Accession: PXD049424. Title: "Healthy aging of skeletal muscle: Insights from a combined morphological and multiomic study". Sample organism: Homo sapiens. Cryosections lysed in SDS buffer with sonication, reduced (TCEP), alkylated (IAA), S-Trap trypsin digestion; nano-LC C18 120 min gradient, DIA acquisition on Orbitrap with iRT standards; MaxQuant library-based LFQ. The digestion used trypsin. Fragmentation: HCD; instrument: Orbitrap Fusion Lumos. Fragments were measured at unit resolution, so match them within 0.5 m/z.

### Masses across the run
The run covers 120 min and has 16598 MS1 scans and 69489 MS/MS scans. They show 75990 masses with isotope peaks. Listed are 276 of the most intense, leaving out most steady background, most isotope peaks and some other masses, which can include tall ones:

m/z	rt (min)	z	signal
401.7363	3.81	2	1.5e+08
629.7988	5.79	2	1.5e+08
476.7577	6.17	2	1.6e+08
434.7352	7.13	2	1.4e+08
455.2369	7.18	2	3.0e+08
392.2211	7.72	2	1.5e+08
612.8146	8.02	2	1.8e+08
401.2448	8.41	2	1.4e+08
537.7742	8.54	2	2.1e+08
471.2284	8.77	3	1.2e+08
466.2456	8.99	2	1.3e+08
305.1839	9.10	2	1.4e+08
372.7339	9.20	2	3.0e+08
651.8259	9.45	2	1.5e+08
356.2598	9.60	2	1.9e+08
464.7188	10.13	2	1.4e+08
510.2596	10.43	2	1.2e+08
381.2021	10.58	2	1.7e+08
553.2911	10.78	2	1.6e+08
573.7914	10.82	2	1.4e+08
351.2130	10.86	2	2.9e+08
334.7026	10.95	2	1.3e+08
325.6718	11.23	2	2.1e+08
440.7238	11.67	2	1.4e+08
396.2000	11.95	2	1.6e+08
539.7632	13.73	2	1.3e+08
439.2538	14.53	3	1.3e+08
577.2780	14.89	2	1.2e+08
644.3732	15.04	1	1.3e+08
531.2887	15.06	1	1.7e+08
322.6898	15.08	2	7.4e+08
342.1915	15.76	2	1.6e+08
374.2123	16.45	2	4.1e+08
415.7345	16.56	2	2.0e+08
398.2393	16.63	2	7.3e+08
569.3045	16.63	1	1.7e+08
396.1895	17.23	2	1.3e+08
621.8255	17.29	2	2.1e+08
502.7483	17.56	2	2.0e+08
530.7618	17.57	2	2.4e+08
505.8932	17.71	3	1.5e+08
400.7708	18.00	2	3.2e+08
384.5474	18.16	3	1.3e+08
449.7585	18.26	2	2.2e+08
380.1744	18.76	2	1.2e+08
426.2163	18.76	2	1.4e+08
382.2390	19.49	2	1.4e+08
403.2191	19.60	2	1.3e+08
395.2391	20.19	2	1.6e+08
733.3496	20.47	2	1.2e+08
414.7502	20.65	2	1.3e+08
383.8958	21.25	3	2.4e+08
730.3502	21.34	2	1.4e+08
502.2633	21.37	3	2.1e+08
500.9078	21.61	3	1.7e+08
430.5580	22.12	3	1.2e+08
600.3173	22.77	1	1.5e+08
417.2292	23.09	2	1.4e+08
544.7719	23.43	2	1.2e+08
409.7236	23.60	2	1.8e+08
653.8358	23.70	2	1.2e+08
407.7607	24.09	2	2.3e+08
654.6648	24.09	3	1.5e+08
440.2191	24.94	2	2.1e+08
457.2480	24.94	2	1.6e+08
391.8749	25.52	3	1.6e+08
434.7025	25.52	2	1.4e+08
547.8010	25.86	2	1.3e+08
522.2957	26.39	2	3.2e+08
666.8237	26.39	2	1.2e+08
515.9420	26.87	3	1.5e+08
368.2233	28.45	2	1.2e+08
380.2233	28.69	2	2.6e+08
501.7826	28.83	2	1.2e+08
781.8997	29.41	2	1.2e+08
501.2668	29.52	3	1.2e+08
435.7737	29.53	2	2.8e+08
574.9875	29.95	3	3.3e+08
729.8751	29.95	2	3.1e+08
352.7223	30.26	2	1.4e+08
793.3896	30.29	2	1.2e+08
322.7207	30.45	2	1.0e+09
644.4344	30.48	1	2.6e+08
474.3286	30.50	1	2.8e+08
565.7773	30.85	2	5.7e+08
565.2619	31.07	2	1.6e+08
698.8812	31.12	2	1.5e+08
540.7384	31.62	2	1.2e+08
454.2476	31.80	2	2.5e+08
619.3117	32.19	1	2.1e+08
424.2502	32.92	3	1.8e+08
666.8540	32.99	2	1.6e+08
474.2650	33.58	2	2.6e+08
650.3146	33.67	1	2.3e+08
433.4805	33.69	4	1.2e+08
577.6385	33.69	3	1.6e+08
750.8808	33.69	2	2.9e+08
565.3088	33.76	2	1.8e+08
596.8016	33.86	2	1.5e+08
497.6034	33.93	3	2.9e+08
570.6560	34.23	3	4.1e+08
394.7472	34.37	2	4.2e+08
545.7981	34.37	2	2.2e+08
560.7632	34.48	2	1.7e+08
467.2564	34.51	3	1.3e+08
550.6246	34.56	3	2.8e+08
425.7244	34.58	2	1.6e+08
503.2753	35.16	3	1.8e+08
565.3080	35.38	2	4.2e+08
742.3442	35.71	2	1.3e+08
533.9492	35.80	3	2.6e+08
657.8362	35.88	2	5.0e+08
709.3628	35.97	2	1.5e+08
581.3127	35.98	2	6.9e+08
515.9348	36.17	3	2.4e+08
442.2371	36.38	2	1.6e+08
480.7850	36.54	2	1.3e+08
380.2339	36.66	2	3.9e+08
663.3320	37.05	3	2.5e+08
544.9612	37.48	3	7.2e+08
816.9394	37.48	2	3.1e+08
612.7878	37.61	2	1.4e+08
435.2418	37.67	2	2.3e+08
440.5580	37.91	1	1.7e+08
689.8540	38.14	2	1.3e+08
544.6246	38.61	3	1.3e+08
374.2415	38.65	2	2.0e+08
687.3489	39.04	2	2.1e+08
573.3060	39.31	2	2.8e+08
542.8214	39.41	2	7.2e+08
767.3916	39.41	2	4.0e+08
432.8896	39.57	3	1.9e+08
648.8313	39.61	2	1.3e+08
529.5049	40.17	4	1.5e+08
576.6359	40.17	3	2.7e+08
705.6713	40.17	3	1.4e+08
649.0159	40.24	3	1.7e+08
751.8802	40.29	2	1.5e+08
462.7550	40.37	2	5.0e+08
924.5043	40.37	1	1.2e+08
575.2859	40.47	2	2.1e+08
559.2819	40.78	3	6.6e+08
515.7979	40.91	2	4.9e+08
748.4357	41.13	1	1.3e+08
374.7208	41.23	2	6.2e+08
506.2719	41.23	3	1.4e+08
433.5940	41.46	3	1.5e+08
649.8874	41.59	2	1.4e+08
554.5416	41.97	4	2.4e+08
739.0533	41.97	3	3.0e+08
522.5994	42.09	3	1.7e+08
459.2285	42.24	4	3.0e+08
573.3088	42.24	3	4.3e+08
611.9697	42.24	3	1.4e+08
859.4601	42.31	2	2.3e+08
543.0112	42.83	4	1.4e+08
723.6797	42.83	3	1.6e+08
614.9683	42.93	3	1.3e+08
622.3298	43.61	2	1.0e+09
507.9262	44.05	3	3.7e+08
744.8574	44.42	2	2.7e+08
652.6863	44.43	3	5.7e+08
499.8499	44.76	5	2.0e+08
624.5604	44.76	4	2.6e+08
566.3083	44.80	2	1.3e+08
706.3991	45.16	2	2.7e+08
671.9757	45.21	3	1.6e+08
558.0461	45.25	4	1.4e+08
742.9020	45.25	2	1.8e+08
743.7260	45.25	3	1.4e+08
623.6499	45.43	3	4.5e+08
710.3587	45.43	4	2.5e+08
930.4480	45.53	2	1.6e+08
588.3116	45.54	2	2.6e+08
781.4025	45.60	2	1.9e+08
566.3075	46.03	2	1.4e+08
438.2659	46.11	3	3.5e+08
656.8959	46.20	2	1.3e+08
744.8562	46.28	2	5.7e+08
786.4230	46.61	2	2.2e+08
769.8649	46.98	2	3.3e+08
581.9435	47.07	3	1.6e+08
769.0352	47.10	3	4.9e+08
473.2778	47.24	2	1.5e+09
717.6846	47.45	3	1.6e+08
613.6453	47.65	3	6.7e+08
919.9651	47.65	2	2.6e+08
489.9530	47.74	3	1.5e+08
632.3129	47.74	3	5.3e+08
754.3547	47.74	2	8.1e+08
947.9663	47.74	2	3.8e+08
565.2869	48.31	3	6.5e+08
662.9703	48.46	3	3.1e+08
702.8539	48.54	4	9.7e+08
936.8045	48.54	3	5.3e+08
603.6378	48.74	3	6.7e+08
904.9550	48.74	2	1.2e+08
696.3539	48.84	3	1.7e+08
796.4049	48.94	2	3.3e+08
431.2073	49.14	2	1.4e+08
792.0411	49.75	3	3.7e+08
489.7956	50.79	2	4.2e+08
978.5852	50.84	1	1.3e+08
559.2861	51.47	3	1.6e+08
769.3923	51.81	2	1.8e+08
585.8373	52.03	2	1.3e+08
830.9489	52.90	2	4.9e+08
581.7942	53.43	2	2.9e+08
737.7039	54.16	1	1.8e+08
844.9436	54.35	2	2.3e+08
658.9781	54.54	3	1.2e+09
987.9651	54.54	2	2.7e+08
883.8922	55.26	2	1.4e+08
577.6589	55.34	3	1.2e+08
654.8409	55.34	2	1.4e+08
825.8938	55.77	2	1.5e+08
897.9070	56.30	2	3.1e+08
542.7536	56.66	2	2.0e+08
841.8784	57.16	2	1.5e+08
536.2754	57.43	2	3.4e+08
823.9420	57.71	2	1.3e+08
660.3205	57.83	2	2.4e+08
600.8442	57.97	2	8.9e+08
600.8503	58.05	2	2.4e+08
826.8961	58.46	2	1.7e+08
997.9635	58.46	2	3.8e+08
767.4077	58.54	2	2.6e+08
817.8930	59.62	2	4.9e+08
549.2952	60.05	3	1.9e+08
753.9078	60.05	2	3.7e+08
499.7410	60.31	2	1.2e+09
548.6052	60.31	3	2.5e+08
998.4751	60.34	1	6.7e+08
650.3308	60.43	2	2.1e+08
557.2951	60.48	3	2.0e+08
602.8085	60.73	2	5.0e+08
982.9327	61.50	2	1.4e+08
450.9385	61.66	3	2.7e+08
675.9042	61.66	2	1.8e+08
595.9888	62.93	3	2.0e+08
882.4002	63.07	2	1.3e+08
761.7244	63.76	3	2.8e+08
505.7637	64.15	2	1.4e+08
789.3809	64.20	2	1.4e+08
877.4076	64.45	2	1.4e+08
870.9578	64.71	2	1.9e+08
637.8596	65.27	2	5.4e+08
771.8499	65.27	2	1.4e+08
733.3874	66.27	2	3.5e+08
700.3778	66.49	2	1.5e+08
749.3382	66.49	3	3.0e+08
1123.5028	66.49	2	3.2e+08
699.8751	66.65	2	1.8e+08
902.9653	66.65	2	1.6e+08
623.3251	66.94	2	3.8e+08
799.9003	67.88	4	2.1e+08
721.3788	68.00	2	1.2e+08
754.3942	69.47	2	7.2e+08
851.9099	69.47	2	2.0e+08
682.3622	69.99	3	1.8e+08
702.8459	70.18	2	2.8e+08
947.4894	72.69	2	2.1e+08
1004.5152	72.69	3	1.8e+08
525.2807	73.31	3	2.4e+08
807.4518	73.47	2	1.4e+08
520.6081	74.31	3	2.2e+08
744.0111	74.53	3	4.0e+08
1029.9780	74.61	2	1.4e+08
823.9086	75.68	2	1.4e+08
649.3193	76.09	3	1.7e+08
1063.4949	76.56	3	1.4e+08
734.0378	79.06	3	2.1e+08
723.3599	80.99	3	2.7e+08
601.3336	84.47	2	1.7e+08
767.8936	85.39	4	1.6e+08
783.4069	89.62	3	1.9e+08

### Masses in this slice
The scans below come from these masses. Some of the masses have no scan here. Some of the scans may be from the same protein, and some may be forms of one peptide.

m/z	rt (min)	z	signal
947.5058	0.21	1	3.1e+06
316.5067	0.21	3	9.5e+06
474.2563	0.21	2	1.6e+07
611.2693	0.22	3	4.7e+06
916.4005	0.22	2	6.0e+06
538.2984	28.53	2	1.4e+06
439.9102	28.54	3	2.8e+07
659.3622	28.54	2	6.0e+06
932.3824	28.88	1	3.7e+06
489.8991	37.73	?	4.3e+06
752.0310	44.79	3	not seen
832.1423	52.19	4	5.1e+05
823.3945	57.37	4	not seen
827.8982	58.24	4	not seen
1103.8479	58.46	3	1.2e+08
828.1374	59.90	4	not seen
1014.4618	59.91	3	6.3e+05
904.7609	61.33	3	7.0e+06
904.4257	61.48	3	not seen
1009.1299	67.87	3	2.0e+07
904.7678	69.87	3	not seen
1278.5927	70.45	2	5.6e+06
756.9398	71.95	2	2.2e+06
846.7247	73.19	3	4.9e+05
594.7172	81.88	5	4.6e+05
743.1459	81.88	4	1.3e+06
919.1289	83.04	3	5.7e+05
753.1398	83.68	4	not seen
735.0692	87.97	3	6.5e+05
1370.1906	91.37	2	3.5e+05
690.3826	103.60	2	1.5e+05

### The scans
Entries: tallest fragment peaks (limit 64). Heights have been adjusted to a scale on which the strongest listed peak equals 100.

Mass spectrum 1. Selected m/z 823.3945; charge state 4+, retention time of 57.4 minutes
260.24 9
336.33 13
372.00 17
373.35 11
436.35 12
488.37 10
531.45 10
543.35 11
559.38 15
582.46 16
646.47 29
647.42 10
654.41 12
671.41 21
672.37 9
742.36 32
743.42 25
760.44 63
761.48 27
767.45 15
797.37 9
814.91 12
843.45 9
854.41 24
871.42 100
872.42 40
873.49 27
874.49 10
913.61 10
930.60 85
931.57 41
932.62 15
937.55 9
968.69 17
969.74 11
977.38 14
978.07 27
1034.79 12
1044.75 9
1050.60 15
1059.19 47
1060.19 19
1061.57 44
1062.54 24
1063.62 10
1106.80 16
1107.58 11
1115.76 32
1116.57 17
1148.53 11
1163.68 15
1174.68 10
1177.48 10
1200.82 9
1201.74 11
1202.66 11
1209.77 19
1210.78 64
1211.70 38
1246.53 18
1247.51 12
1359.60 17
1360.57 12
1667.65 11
Fragment annotation:
260.24 y_2
373.35 y_3
488.37 y_4
559.38 y_5
646.47 y_6
760.44 y_7
873.49 y_8
930.60 y_9
1061.57 y_10
531.45 y_10++
1174.68 y_11
1034.79 y_19++
1210.78 y_23++
543.35 b_4
671.41 b_5
336.33 b_5++
742.36 b_6
871.42 b_7
436.35 b_7++
1667.65 b_15
977.38 b_18++
1059.19 b_19++
1115.76 b_20++
1209.77 b_22++
913.61 y_9-NH3
1201.74 y_23-H2O++
654.41 b_5-NH3
854.41 b_7-NH3
843.45 a_7
647.42 y_6 isotope
672.37 b_5 isotope
761.48 y_7 isotope
872.42 b_7 isotope
874.49 y_8 isotope
931.57 y_9 isotope
1062.54 y_10 isotope
Rank 1: QREEQAEPD(-18.01)GTEEADKSAYLMGLNSADLLK (low, 40%); alternatively QREEQAEPDGT(-18.01)EEADKSAYLMGLNSADLLK (very low, 15%); alternatively QREEQAEPDGTEEAD(-18.01)KSAYLMGLNSADLLK (very low, 15%); alternatively QREEQAEPDGTE(-18.01)EADKSAYLMGLNSADLLK (very low, 5%); alternatively another sequence or form (very low, 25%)
Localization is not certain.
From: Myosin-7 (MYH7, P12883), if the peptide is right

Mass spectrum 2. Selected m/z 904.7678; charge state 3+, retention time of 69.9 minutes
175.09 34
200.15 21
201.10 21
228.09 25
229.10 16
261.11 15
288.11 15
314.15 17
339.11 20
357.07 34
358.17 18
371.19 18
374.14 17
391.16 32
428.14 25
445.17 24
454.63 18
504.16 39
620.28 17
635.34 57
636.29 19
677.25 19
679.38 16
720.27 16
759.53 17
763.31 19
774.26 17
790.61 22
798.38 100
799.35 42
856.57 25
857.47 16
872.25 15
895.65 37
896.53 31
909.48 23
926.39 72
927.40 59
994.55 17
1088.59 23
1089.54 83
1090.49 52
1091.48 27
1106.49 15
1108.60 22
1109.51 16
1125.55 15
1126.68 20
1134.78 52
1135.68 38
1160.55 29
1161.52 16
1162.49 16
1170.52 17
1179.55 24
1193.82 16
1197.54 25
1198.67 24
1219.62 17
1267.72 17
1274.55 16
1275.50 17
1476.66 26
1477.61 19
Fragment annotation:
175.09 y_1
391.16 y_3
504.16 y_4
635.34 y_5
798.38 y_6
926.39 y_7
1089.54 y_8
1160.55 y_9
1274.55 y_10
1476.66 y_12
1134.78 y_19++
1170.52 y_20++
374.14 b_3
445.17 b_4
720.27 b_13++
909.48 y_7-NH3
1125.55 y_19-H2O++
228.09 b_2-NH3
428.14 b_4-NH3
1106.49 b_10-NH3
1219.62 b_11-NH3
636.29 y_5 isotope
799.35 y_6 isotope
1090.49 y_8 isotope
1477.61 y_12 isotope
Rank 1: R(+0.98)SEAPPHIFSISDNAYQYMLTDR (high, 90%)
From: Myosin-7 (MYH7, P12883) (or a close relative)

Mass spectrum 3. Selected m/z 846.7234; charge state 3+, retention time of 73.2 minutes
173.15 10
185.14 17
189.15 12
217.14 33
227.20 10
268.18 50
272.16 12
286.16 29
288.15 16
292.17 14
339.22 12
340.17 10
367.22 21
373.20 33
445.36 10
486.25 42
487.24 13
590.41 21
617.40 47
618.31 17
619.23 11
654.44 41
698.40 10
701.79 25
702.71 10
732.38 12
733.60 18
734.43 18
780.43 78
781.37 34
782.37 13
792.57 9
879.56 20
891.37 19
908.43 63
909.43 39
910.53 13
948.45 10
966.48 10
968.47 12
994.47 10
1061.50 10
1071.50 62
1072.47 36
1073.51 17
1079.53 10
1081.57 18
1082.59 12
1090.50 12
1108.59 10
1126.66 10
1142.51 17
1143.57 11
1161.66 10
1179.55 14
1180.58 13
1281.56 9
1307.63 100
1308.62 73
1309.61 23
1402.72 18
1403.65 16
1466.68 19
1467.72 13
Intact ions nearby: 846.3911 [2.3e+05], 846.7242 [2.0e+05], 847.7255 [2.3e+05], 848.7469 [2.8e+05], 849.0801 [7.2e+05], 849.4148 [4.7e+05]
Fragment annotation: no ion series assigned
Rank 1: not identified

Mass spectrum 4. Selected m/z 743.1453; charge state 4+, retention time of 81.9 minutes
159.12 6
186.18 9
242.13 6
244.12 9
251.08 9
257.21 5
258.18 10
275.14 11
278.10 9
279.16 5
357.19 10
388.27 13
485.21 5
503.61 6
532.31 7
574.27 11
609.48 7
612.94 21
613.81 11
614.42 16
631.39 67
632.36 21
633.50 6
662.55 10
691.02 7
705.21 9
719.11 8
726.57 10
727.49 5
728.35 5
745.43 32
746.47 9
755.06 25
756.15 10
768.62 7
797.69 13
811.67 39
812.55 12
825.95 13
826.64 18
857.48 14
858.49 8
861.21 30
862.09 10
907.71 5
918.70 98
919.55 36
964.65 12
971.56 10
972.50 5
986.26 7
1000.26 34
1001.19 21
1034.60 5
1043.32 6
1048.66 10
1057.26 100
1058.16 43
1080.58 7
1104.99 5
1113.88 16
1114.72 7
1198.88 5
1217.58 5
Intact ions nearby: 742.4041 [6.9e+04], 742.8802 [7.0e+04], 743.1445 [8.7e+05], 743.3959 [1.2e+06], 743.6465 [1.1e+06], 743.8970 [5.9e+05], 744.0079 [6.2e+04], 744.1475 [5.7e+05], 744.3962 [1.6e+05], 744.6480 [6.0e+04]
Fragment annotation:
275.14 y_2
388.27 y_3
574.27 y_4
631.39 y_5
857.48 y_7
971.56 y_8
186.18 b_2
242.13 b_5++
1080.58 b_10
1217.58 b_11
609.48 b_11++
691.02 b_12++
726.57 b_13++
755.06 b_14++
811.67 b_15++
861.21 b_16++
918.70 b_17++
612.94 b_17+++
1000.26 b_18++
1057.26 b_19++
705.21 b_19+++
1113.88 b_20++
1198.88 b_22++
257.21 y_2-H2O
258.18 y_2-NH3
159.12 Imm-W
632.36 y_5 isotope
858.49 y_7 isotope
972.50 y_8 isotope
Rank 1: GKPEAHFSLIHYAGIVDYNIIGWLQK (very high, 99%)
From: Myosin-7 (MYH7, P12883)

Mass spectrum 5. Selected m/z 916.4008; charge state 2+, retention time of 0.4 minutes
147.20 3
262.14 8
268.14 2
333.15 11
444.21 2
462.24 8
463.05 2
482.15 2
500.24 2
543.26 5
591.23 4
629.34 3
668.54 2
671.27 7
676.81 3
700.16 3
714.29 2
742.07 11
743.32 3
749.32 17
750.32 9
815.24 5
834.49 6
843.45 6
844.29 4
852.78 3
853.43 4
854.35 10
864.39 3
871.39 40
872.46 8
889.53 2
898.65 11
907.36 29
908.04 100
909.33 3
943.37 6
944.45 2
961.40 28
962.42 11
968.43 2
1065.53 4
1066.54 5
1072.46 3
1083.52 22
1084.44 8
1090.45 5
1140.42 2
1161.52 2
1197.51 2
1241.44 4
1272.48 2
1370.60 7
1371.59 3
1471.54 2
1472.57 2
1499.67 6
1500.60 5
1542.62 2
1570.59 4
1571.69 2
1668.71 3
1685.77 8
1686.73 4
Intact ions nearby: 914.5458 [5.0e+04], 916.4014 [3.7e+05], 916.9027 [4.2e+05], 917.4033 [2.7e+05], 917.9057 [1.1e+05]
Fragment annotation:
147.20 y_1
262.14 y_2
333.15 y_3
462.24 y_4
591.23 y_5
749.32 y_7
864.39 y_8
961.40 y_9
1090.45 y_10
1161.52 y_11
543.26 b_4
671.27 b_5
871.39 b_7
968.43 b_8
1083.52 b_9
1140.42 b_10
1241.44 b_11
1370.60 b_12
1499.67 b_13
1570.59 b_14
444.21 y_4-H2O
943.37 y_9-H2O
1072.46 y_10-H2O
1272.48 y_12-NH3
268.14 b_2-NH3
853.43 b_7-H2O
854.35 b_7-NH3
1065.53 b_9-H2O
1066.54 b_9-NH3
1668.71 b_15-NH3
1471.54 a_13
907.36 parent-H2O++
463.05 y_4 isotope
750.32 y_7 isotope
872.46 b_7 isotope
962.42 y_9 isotope
1084.44 b_9 isotope
1371.59 b_12 isotope
1500.60 b_13 isotope
1571.69 b_14 isotope
Rank 1: QREEQAEPDGTEEADK (very high, 99%)
From: Myosin-7 (MYH7, P12883)

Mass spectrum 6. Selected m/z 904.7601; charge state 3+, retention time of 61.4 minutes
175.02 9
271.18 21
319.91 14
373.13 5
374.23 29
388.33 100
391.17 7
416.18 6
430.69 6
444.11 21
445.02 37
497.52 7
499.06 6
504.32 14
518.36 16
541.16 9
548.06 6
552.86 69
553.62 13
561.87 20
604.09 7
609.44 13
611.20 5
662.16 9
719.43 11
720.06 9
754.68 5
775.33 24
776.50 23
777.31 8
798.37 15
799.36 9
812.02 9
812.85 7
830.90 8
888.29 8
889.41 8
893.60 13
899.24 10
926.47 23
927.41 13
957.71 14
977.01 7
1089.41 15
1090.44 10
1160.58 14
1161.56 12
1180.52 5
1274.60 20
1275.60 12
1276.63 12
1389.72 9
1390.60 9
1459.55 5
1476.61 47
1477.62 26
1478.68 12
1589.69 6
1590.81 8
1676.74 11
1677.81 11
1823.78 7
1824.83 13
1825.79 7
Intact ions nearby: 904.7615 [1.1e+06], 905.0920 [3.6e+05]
The same precursor as scan 2, but 9 min earlier. A modification may sit on another residue here, which would move the fragments between the two sites. The peaks in common include that scan's y_1, y_3, y_4 and y_6.
Fragment annotation:
175.02 y_1
391.17 y_3
504.32 y_4
798.37 y_6
927.41 y_7
1090.44 y_8
1275.60 y_10
1590.81 y_13
1824.83 y_15
444.11 b_4
541.16 b_5
271.18 b_5++
319.91 b_6++
775.33 b_7
388.33 b_7++
445.02 b_8++
518.36 b_9++
561.87 b_10++
662.16 b_12++
719.43 b_13++
812.02 b_15++
893.60 b_16++
374.23 y_3-NH3
1459.55 y_12-H2O
552.86 b_10-H2O++
609.44 b_11-H2O++
416.18 a_4
799.36 y_6 isotope
1276.63 y_10 isotope
1825.79 y_15 isotope
Rank 1: RSEAPPHIFSISDNAYQ(+0.98)YMLTDR (low, 50%); alternatively RSEAPPHIFSISDN(+0.98)AYQYMLTDR (very low, 30%); alternatively RSEAPPHIFSISDNAYQYMLTDR at M+1 (very low, 15%)
From: Myosin-7 (MYH7, P12883) (or a close relative)

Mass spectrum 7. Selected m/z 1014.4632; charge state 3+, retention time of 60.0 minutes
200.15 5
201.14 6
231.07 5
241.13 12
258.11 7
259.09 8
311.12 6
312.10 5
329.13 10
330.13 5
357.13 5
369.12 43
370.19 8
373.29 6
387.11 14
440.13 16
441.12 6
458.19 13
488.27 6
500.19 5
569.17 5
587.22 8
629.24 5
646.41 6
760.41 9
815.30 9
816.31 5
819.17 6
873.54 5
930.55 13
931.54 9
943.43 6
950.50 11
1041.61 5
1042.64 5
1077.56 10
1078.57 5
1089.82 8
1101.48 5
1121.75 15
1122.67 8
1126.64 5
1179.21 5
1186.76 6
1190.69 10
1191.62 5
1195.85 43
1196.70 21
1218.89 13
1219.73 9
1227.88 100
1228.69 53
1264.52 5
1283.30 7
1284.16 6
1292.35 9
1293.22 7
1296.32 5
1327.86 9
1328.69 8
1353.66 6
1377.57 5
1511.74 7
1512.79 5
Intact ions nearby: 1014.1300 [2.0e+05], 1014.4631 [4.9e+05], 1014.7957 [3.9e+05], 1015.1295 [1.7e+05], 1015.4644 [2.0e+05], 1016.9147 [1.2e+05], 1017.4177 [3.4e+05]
Fragment annotation:
373.29 y_3
488.27 y_4
646.41 y_6
760.41 y_7
873.54 y_8
930.55 y_9
1077.56 y_10
1190.69 y_11
1353.66 y_12
1511.74 y_14
1042.64 y_19++
1121.75 y_21++
1179.21 y_22++
1227.88 y_23++
1292.35 y_24++
1327.86 y_25++
259.09 b_2
387.11 b_3
458.19 b_4
587.22 b_5
241.13 b_2-H2O
369.12 b_3-H2O
440.13 b_4-H2O
569.17 b_5-H2O
231.07 a_2
370.19 b_3-H2O isotope
931.54 y_9 isotope
1078.57 y_10 isotope
1191.62 y_11 isotope
1512.79 y_14 isotope
Rank 1: EEQAEPDGTEEADKSAYLM(+15.99)GLNSADLLK at M+1 (moderate, 70%); alternatively another sequence or form (very low, 30%)
From: Myosin-7 (MYH7, P12883), if the peptide is right

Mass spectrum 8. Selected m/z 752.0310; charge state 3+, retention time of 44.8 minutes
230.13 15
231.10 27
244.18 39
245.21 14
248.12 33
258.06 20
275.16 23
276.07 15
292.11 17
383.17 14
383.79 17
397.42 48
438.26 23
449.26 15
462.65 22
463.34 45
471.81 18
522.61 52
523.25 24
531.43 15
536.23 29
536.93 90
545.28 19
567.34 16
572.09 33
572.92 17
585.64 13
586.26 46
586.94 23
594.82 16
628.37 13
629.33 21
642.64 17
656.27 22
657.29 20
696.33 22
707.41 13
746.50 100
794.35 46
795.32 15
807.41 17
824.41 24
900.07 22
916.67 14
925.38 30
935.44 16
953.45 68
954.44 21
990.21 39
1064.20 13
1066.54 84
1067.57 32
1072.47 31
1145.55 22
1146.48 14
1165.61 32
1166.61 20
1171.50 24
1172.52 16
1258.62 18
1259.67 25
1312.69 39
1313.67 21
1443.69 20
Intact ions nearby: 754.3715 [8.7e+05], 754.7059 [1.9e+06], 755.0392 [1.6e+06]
Fragment annotation:
275.16 y_2
438.26 y_3
567.34 y_4
696.33 y_5
824.41 y_6
953.45 y_7
1066.54 y_8
1165.61 y_9
1312.69 y_10
1443.69 y_11
916.67 y_14++
990.21 y_15++
471.81 b_7++
545.28 b_8++
594.82 b_9++
807.41 y_6-NH3
935.44 y_7-H2O
656.27 b_5-H2O
794.35 b_6-NH3
925.38 b_7-NH3
536.23 b_8-H2O++
1171.50 b_9-NH3
900.07 b_14-H2O++
248.12 a_2
795.32 b_6-NH3 isotope
954.44 y_7 isotope
1067.57 y_8 isotope
1166.61 y_9 isotope
1172.52 b_9-NH3 isotope
1313.67 y_10 isotope
Rank 1: QFFNHHMFVLEQEEYKK (very high, 99%)
From: Myosin-7 (MYH7, P12883) (or a close relative)

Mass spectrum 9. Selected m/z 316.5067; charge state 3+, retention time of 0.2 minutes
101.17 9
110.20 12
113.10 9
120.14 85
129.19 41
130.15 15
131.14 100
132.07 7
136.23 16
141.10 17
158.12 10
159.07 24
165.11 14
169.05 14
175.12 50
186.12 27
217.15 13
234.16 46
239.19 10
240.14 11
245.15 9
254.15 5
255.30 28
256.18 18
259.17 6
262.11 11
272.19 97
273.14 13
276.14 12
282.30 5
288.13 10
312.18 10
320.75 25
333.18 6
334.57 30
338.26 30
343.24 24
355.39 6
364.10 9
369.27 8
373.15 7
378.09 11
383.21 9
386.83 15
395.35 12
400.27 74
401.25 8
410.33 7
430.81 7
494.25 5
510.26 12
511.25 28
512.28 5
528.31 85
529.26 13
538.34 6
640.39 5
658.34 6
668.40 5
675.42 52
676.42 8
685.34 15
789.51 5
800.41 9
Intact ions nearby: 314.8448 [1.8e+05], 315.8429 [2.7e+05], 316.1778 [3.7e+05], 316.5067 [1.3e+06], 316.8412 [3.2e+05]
Fragment annotation:
175.12 y_1
272.19 y_2
400.27 y_3
528.31 y_4
675.42 y_5
338.26 y_5++
789.51 y_6
395.35 y_6++
430.81 y_7++
159.07 b_2
158.12 y_1-NH3
254.15 y_2-H2O
383.21 y_3-NH3
511.25 y_4-NH3
141.10 b_2-H2O
131.14 a_2
245.15 a_3
120.14 Imm-F
401.25 y_3 isotope
512.28 y_4-NH3 isotope
529.26 y_4 isotope
Rank 1: SANFQKPR (very high, 99%)
From: Myosin-7 (MYH7, P12883)

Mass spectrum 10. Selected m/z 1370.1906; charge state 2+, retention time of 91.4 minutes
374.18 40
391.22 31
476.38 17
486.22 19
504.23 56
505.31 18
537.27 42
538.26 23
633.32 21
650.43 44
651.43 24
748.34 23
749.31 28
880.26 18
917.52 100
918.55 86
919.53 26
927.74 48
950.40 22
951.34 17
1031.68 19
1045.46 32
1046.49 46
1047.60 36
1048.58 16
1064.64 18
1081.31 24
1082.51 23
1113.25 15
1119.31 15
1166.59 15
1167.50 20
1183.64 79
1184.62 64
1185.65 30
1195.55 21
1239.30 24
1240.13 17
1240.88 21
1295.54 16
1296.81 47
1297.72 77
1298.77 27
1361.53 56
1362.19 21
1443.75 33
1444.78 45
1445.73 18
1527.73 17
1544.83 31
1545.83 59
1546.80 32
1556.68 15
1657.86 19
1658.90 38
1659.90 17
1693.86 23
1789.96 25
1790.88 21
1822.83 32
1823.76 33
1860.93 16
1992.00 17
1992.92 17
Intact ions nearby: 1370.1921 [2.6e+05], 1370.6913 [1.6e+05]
Fragment annotation: no ion series assigned
Rank 1: no peptide assigned

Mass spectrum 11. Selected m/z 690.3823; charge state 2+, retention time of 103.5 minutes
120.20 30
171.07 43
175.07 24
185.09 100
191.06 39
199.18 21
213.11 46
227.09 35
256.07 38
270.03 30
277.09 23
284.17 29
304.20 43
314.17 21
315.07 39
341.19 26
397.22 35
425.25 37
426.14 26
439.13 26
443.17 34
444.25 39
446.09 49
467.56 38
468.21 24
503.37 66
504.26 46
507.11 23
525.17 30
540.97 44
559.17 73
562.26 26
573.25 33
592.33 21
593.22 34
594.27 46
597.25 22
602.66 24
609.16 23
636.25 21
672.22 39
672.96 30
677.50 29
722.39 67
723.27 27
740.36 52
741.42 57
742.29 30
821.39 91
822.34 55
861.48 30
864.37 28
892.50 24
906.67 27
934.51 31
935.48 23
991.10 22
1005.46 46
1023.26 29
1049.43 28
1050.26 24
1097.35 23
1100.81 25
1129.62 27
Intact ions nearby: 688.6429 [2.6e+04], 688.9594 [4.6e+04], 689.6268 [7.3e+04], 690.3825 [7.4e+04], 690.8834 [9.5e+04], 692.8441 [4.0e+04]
Fragment annotation:
191.06 y_2
304.20 y_3
446.09 y_5
559.17 y_6
213.11 b_2
341.19 b_3
722.39 b_6
821.39 b_7
934.51 b_8
1005.46 b_9
185.09 a_2
723.27 b_6 isotope
822.34 b_7 isotope
935.48 b_8 isotope
Rank 1: VIQYFAVIAAIGD (very high, 99%)
From: Myosin-7 (MYH7, P12883)

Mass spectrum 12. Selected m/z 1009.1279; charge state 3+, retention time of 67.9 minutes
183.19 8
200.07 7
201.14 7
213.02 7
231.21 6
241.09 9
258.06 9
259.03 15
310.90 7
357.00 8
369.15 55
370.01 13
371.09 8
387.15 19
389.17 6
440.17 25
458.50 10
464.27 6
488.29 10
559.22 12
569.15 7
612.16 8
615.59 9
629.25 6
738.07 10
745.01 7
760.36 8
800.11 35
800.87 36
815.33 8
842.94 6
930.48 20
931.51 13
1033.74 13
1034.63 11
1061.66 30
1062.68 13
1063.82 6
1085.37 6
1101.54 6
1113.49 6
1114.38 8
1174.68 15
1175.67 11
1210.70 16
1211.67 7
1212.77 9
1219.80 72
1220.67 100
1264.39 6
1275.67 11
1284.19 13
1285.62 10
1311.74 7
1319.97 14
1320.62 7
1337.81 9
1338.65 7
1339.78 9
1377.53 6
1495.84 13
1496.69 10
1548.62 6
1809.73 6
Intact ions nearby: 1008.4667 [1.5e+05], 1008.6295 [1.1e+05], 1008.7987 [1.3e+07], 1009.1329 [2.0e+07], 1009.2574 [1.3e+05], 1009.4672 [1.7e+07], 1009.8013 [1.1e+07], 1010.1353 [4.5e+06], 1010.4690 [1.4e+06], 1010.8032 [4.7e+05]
Fragment annotation:
488.29 y_4
559.22 y_5
760.36 y_7
930.48 y_9
1061.66 y_10
1174.68 y_11
1337.81 y_12
1495.84 y_14
1809.73 y_17
1085.37 y_20++
1113.49 y_21++
1219.80 y_23++
1284.19 y_24++
1319.97 y_25++
259.03 b_2
387.15 b_3
629.25 y_6-NH3
1320.62 y_12-NH3
1210.70 y_23-H2O++
241.09 b_2-H2O
369.15 b_3-H2O
440.17 b_4-H2O
569.15 b_5-H2O
800.11 b_15-H2O++
231.21 a_2
370.01 b_3-H2O isotope
931.51 y_9 isotope
1062.68 y_10 isotope
1175.67 y_11 isotope
1338.65 y_12 isotope
1496.69 y_14 isotope
Rank 1: EEQAEPDGTEEADKSAYLMGLNSADLLK at M+1 (moderate, 80%); alternatively another sequence or form (very low, 20%)
From: Myosin-7 (MYH7, P12883), if the peptide is right

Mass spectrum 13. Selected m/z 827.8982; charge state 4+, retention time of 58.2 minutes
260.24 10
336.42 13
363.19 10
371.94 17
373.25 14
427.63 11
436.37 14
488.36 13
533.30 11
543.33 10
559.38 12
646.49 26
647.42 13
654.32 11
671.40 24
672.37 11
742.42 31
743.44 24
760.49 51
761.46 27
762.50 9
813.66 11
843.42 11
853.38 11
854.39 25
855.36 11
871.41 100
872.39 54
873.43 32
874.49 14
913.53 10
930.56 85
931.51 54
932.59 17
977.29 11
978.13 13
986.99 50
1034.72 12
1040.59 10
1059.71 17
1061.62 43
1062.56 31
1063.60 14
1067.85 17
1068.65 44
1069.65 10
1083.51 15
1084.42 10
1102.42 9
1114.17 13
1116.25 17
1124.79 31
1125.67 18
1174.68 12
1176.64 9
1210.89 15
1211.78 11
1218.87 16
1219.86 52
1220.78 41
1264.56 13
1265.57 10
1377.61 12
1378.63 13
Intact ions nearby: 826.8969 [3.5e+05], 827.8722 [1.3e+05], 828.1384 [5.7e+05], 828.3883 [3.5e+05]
Against scan 5, this peptide measures about 1476.78 Da heavier. The peaks in common include that scan's b_4, b_5, b_7 and b_9.
Fragment annotation:
260.24 y_2
373.25 y_3
488.36 y_4
559.38 y_5
646.49 y_6
760.49 y_7
930.56 y_9
1061.62 y_10
1174.68 y_11
1034.72 y_19++
1219.86 y_23++
813.66 y_23+++
543.33 b_4
671.40 b_5
336.42 b_5++
742.42 b_6
371.94 b_6++
871.41 b_7
436.37 b_7++
1083.51 b_9
1124.79 b_20++
1218.87 b_22++
913.53 y_9-NH3
654.32 b_5-NH3
853.38 b_7-H2O
854.39 b_7-NH3
843.42 b_15++ or a_7
647.42 y_6 isotope
672.37 b_5 isotope
761.46 y_7 isotope
855.36 b_7-NH3 isotope
872.39 b_7 isotope
931.51 y_9 isotope
1062.56 y_10 isotope
1084.42 b_9 isotope
Rank 1: QREEQAEPDGTEEADKSAYLMGLNSADLLK (very high, 99%)
From: Myosin-7 (MYH7, P12883)

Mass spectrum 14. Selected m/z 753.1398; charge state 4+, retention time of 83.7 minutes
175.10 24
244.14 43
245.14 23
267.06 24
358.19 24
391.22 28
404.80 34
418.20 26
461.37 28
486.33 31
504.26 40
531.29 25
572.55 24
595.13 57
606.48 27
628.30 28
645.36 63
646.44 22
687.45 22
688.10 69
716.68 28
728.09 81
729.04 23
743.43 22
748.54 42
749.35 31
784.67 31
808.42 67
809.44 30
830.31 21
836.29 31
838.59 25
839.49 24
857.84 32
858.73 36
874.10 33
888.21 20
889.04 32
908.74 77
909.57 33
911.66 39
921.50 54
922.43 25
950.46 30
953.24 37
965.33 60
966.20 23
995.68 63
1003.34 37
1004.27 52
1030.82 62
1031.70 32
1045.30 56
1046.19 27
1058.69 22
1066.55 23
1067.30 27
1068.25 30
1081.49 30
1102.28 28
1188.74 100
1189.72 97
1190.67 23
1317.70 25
Fragment annotation:
175.10 y_1
418.20 y_3
531.29 y_4
645.36 y_5
808.42 y_6
404.80 y_6++
921.50 y_7
461.37 y_7++
1188.74 y_10
1317.70 y_11
728.09 y_12++
784.67 y_13++
857.84 y_14++
572.55 y_14+++
908.74 y_15++
965.33 y_16++
1030.82 y_17++
687.45 y_17+++
1066.55 y_18++
836.29 y_21+++
874.10 y_22+++
391.22 b_3
504.26 b_4
950.46 b_8
1081.49 b_9
911.66 b_15++
995.68 b_17++
1045.30 b_18++
628.30 y_5-NH3
646.44 y_5 isotope
809.44 y_6 isotope
Rank 1: FDKIEDMAMLTFLHEPAVLYNLKDR (very high, 99%)
From: Myosin-7 (MYH7, P12883)

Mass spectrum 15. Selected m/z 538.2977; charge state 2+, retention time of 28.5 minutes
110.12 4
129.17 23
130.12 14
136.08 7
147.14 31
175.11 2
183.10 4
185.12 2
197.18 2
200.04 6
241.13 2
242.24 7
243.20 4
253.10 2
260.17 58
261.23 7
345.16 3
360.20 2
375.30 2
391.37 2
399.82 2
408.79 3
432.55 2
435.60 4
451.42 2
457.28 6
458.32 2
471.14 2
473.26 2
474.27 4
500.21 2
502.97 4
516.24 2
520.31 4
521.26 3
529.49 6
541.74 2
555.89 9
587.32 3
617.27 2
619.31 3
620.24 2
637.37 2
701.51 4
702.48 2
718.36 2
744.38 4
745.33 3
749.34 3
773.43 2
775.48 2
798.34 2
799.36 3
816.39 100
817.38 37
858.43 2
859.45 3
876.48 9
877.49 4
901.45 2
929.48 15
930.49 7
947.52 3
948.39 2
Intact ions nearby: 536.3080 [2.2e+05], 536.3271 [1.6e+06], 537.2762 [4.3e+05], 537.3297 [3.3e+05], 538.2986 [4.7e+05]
Fragment annotation:
147.14 y_1
260.17 y_2
619.31 y_5
876.48 y_7
200.04 b_2
457.28 b_4
701.51 b_6
816.39 b_7
929.48 b_8
129.17 y_1-H2O
242.24 y_2-H2O
858.43 y_7-H2O
859.45 y_7-NH3
183.10 b_2-NH3
798.34 b_7-H2O
799.36 b_7-NH3
458.32 b_4 isotope
702.48 b_6 isotope
817.38 b_7 isotope
877.49 y_7 isotope
930.49 b_8 isotope
Rank 1: AQTRPFDLK (very high, 99%)
From: Myosin-7 (MYH7, P12883)

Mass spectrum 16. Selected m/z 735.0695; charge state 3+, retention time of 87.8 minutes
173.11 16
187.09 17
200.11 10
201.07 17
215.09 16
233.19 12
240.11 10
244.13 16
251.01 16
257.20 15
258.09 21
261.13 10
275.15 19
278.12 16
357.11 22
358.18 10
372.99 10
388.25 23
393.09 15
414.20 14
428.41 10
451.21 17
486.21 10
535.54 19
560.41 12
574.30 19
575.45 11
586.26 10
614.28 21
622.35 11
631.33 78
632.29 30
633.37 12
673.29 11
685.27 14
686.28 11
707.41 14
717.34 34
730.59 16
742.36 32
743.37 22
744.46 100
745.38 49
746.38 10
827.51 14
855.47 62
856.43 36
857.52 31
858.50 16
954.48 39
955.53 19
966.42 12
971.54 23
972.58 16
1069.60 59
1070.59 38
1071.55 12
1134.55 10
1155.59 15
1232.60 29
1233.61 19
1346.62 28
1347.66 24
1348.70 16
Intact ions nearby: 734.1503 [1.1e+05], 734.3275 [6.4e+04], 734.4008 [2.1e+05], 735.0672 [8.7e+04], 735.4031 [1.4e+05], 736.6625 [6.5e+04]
Against scan 4, the neutral mass is about 766.37 Da lighter. The peaks in common include scan 4's y_2, y_3, y_4, y_5, y_7 and y_8. Shifted by that mass, divided by the ion's charge: that scan's b_11 to 451.21 (b_4 here), b_15++ to 428.41 (b_8++ here), b_17++ to 535.54 (b_10++ here), b_20++ to 730.59 (b_13++ here).
Fragment annotation:
275.15 y_2
388.25 y_3
574.30 y_4
631.33 y_5
744.46 y_6
857.52 y_7
971.54 y_8
486.21 y_8++
1134.55 y_9
201.07 b_2
451.21 b_4
614.28 b_5
685.27 b_6
742.36 b_7
855.47 b_8
428.41 b_8++
954.48 b_9
1069.60 b_10
535.54 b_10++
1232.60 b_11
1346.62 b_12
730.59 b_13++
257.20 y_2-H2O
258.09 y_2-NH3
173.11 a_2
586.26 a_5
632.29 y_5 isotope
745.38 y_6 isotope
856.43 b_8 isotope
858.50 y_7 isotope
955.53 b_9 isotope
972.58 y_8 isotope
1070.59 b_10 isotope
1233.61 b_11 isotope
1347.66 b_12 isotope
Rank 1: SLIHYAGIVDYNIIGWLQK (very high, 99%)
From: Myosin-7 (MYH7, P12883)

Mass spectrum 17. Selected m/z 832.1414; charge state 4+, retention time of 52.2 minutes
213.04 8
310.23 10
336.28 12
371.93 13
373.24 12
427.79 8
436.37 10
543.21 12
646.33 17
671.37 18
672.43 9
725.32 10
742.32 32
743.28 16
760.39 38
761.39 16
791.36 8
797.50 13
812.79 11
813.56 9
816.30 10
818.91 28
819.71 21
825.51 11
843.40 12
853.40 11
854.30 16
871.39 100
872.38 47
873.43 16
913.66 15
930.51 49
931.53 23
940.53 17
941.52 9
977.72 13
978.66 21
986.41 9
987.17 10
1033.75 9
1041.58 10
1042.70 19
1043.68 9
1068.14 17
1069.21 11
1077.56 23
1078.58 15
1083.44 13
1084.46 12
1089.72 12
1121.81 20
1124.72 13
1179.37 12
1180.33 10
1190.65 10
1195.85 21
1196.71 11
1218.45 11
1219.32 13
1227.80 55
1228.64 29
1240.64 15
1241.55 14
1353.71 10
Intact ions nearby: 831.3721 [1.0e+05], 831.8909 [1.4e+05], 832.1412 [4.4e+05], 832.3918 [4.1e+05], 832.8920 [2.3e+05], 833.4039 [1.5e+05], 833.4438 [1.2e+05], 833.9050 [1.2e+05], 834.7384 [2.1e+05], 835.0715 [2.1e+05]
Fragment annotation:
373.24 y_3
646.33 y_6
760.39 y_7
930.51 y_9
1077.56 y_10
1190.65 y_11
1353.71 y_12
913.66 y_17++
1042.70 y_19++
1121.81 y_21++
1179.37 y_22++
1227.80 y_23++
543.21 b_4
671.37 b_5
336.28 b_5++
742.32 b_6
871.39 b_7
436.37 b_7++
1083.44 b_9
986.41 b_18++
1068.14 b_19++
1124.72 b_20++
725.32 b_6-NH3
853.40 b_7-H2O
854.30 b_7-NH3
843.40 b_15++ or a_7
672.43 b_5 isotope
743.28 b_6 isotope
761.39 y_7 isotope
872.38 b_7 isotope
931.53 y_9 isotope
1078.58 y_10 isotope
Rank 1: QREEQAEPDGTEEADKSAYLM(+15.99)GLNSADLLK at M+1 (high, 90%)
From: Myosin-7 (MYH7, P12883)

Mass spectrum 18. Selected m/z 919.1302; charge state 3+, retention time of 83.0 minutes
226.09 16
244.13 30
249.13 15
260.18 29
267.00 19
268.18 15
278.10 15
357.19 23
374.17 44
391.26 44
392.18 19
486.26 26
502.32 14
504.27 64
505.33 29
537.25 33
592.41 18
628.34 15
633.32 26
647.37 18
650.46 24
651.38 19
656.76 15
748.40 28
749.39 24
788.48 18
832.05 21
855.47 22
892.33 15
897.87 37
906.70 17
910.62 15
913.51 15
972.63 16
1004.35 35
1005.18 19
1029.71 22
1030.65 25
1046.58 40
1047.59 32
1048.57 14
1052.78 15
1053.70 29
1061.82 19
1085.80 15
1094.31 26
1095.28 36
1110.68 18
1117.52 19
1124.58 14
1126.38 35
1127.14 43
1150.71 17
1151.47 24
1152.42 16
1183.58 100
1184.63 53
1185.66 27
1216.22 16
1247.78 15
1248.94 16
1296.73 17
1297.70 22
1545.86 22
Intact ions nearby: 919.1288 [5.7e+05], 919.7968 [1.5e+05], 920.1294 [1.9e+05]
Fragment annotation: no ion series assigned
Rank 1: not identified

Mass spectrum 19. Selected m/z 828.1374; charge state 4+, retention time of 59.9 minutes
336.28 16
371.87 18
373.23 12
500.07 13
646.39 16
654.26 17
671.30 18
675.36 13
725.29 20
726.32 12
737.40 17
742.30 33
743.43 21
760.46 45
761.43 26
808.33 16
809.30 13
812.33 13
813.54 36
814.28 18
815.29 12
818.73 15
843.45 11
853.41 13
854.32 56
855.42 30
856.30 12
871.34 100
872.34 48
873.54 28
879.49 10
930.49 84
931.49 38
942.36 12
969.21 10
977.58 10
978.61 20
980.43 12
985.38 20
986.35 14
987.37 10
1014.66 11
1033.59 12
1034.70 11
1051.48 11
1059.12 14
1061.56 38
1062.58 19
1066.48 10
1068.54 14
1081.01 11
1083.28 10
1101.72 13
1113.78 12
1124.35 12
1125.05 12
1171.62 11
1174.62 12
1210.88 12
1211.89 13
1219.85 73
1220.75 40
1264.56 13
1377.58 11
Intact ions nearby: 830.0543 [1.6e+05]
Fragment annotation:
373.23 y_3
646.39 y_6
760.46 y_7
873.54 y_8
930.49 y_9
1061.56 y_10
1174.62 y_11
1113.78 y_21++
1219.85 y_23++
813.54 y_23+++
1068.54 b_19++
1125.05 b_20++
654.26 b_5-H2O
725.29 b_6-H2O
854.32 b_7-H2O
1066.48 b_9-H2O
761.43 y_7 isotope
855.42 b_7-H2O isotope
931.49 y_9 isotope
1062.58 y_10 isotope
Rank 1: QR(+0.98)EEQAEPDGTEEADKSAYLMGLNSADLLK (low, 40%); alternatively QREEQAEPDGTEEADKSAYLMGLNSADLLK at M+1 (very low, 35%); alternatively Q(+0.98)REEQAEPDGTEEADKSAYLMGLNSADLLK (very low, 10%); alternatively another sequence or form (very low, 15%)
From: Myosin-7 (MYH7, P12883), if the peptide is right

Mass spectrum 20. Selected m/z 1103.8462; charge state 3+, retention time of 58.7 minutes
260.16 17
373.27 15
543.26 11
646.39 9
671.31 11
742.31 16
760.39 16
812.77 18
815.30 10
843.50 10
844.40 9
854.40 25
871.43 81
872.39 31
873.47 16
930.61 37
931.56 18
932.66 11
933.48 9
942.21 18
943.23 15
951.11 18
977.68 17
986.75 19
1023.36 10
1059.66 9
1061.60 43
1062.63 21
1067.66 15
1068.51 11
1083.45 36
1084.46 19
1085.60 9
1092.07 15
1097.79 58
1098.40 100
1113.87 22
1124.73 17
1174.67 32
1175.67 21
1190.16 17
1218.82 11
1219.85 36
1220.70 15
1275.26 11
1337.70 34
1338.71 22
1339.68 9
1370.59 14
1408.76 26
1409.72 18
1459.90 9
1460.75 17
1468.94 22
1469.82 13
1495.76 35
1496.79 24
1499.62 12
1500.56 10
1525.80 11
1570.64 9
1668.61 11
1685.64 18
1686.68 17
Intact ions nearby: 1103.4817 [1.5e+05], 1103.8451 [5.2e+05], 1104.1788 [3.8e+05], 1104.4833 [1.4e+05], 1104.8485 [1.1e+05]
Fragment annotation: no ion series assigned
Rank 1: no confident match

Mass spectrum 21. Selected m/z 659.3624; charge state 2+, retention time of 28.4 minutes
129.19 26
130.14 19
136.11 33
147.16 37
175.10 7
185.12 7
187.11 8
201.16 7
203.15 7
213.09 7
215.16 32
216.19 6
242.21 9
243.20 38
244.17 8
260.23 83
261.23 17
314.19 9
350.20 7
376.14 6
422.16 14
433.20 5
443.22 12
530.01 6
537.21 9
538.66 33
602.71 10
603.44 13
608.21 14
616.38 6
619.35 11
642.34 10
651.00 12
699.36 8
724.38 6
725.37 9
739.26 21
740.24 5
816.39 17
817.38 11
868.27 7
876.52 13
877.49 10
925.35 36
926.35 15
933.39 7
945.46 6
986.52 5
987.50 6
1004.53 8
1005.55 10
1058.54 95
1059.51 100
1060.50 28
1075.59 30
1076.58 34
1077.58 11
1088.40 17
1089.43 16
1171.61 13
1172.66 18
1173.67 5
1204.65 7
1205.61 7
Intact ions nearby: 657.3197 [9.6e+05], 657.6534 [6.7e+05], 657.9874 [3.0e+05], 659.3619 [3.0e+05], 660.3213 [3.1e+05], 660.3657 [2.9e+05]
Against scan 15, the neutral mass is about 242.13 Da heavier. The two peak together, so the shorter may have broken off the longer in the ion source. Shared peaks include scan 15's y_1, y_2, y_5 and y_7. Shifted by that mass: scan 15's b_4 to 699.36 (b_6 here), b_7 to 1058.54 (b_9 here), b_8 to 1171.61 (b_10 here).
Fragment annotation:
147.16 y_1
260.23 y_2
619.35 y_5
876.52 y_7
1004.53 y_8
1075.59 y_9
538.66 y_9++
1204.65 y_10
243.20 b_2
314.19 b_3
699.36 b_6
350.20 b_6++
1058.54 b_9
1171.61 b_10
129.19 y_1-H2O
242.21 y_2-H2O
986.52 y_8-H2O
987.50 y_8-NH3
215.16 a_2
Rank 1: LEAQTRPFDLK (very high, 99%)
From: Myosin-7 (MYH7, P12883)

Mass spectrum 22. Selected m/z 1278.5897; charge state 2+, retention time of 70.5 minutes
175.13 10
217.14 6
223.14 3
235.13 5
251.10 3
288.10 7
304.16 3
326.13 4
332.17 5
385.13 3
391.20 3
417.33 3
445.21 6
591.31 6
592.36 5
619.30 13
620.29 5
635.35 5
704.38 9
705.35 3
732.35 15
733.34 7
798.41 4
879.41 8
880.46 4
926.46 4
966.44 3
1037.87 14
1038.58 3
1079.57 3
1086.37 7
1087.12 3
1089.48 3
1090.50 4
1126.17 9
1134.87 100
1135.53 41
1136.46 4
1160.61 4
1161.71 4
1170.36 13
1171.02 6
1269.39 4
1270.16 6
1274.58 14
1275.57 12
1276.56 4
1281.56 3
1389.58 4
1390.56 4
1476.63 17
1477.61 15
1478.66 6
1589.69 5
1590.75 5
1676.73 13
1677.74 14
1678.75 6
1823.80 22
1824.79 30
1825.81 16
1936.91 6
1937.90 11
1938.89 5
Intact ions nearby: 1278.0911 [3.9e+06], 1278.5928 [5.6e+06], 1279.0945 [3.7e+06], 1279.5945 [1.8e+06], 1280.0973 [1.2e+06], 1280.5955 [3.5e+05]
Against scan 2, the neutral mass is about 156.12 Da lighter. The peaks in common include that scan's y_3, y_5, y_6, y_7, y_8, y_9, y_19++ and y_20++.
Fragment annotation:
175.13 y_1
391.20 y_3
635.35 y_5
798.41 y_6
926.46 y_7
1089.48 y_8
1160.61 y_9
1275.57 y_10
1477.61 y_12
1590.75 y_13
1677.74 y_14
1824.79 y_15
1937.90 y_16
1037.87 y_17++
1134.87 y_19++
1170.36 y_20++
217.14 b_2
288.10 b_3
385.13 b_4
619.30 b_6
732.35 b_7
879.41 b_8
966.44 b_9
1079.57 b_10
1281.56 b_12
1126.17 y_19-H2O++
591.31 a_6
704.38 a_7
620.29 b_6 isotope
733.34 b_7 isotope
880.46 b_8 isotope
1276.56 y_10 isotope
1478.66 y_12 isotope
1678.75 y_14 isotope
1825.81 y_15 isotope
1938.89 y_16 isotope
Rank 1: SEAPPHIFSISDN(+0.98)AYQYMLTDR (high, 85%); alternatively SEAPPHIFSISDNAYQ(+0.98)YMLTDR (very low, 10%)
Localization is not certain.
From: Myosin-7 (MYH7, P12883) (or a close relative)

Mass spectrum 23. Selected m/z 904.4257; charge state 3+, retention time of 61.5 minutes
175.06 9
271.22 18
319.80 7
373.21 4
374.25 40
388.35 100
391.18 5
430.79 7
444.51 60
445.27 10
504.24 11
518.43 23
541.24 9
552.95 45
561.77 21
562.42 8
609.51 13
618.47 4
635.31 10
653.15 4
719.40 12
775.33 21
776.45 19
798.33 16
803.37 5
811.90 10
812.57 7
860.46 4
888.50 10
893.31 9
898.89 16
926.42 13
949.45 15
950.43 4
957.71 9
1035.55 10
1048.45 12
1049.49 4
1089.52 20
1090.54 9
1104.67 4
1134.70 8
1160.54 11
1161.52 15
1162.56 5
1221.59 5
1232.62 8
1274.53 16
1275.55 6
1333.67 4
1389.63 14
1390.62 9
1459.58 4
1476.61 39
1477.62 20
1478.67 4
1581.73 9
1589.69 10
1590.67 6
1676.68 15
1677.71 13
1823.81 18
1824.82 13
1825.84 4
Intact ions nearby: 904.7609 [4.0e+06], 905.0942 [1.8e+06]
Relative to scan 2, the neutral mass is about 1.03 Da lighter. Shared peaks include that scan's y_5, y_6, y_7, y_8, y_9, y_10, y_12 and y_19++.
Fragment annotation:
175.06 y_1
391.18 y_3
504.24 y_4
635.31 y_5
798.33 y_6
926.42 y_7
1089.52 y_8
1160.54 y_9
1274.53 y_10
1389.63 y_11
1476.61 y_12
1589.69 y_13
1676.68 y_14
1823.81 y_15
1134.70 y_19++
541.24 b_5
271.22 b_5++
319.80 b_6++
775.33 b_7
388.35 b_7++
888.50 b_8
444.51 b_8++
1035.55 b_9
518.43 b_9++
561.77 b_10++
618.47 b_11++
719.40 b_13++
811.90 b_15++
893.31 b_16++
957.71 b_17++
1459.58 y_12-NH3
552.95 b_10-H2O++
609.51 b_11-H2O++
860.46 a_8
1090.54 y_8 isotope
1275.55 y_10 isotope
1390.62 y_11 isotope
1477.62 y_12 isotope
1590.67 y_13 isotope
1677.71 y_14 isotope
1824.82 y_15 isotope
Rank 1: RSEAPPHIFSISDNAYQYMLTDR (high, 90%)
From: Myosin-7 (MYH7, P12883) (or a close relative)

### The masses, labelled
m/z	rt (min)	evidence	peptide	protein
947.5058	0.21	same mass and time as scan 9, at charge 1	SANFQKPR	MYH7
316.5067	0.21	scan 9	SANFQKPR	MYH7
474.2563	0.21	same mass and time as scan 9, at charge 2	SANFQKPR	MYH7
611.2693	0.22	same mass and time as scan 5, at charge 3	QREEQAEPDGTEEADK	MYH7
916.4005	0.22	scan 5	QREEQAEPDGTEEADK	MYH7
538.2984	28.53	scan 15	AQTRPFDLK	MYH7
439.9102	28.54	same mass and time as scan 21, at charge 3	LEAQTRPFDLK	MYH7
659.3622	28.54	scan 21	LEAQTRPFDLK	MYH7
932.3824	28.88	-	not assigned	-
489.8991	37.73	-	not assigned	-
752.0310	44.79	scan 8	QFFNHHMFVLEQEEYKK	MYH7 (or a close relative)
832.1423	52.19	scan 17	QREEQAEPDGTEEADKSAYLM(+15.99)GLNSADLLK at M+1	MYH7
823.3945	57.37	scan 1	QREEQAEPD(-18.01)GTEEADKSAYLMGLNSADLLK (only a guess)	MYH7, if the peptide is right
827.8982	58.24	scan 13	QREEQAEPDGTEEADKSAYLMGLNSADLLK	MYH7
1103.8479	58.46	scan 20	not assigned	-
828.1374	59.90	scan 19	QR(+0.98)EEQAEPDGTEEADKSAYLMGLNSADLLK (only a guess)	MYH7, if the peptide is right
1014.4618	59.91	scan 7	EEQAEPDGTEEADKSAYLM(+15.99)GLNSADLLK at M+1 (uncertain)	MYH7, if the peptide is right
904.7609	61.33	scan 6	RSEAPPHIFSISDNAYQ(+0.98)YMLTDR (modification uncertain)	MYH7 (or a close relative)
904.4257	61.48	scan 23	RSEAPPHIFSISDNAYQYMLTDR	MYH7 (or a close relative)
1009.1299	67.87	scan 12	EEQAEPDGTEEADKSAYLMGLNSADLLK at M+1 (uncertain)	MYH7, if the peptide is right
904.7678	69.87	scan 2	R(+0.98)SEAPPHIFSISDNAYQYMLTDR	MYH7 (or a close relative)
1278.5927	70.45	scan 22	SEAPPHIFSISDN(+0.98)AYQYMLTDR (site uncertain)	MYH7 (or a close relative)
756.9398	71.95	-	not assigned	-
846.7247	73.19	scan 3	not assigned	-
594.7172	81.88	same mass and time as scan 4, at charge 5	GKPEAHFSLIHYAGIVDYNIIGWLQK	MYH7
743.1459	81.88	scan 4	GKPEAHFSLIHYAGIVDYNIIGWLQK	MYH7
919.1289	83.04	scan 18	not assigned	-
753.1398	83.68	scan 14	FDKIEDMAMLTFLHEPAVLYNLKDR	MYH7
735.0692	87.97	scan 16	SLIHYAGIVDYNIIGWLQK	MYH7
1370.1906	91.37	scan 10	not assigned	-
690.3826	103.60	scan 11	VIQYFAVIAAIGD	MYH7

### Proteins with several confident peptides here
- Scans 2, 4, 5, 6, 8, 9, 11, 13, 14, 15, 16, 17, 21, 22 and 23: 12 peptides of Myosin-7 (MYH7, P12883). These scans cover residues 24-34, 84-108, 147-169, 191-203, 368-397, 487-503, 560-567 and 571-596 of its 1935 residues. 3 of the peptides could also come from a close relative. Scans 1, 7, 12 and 19 may belong here too.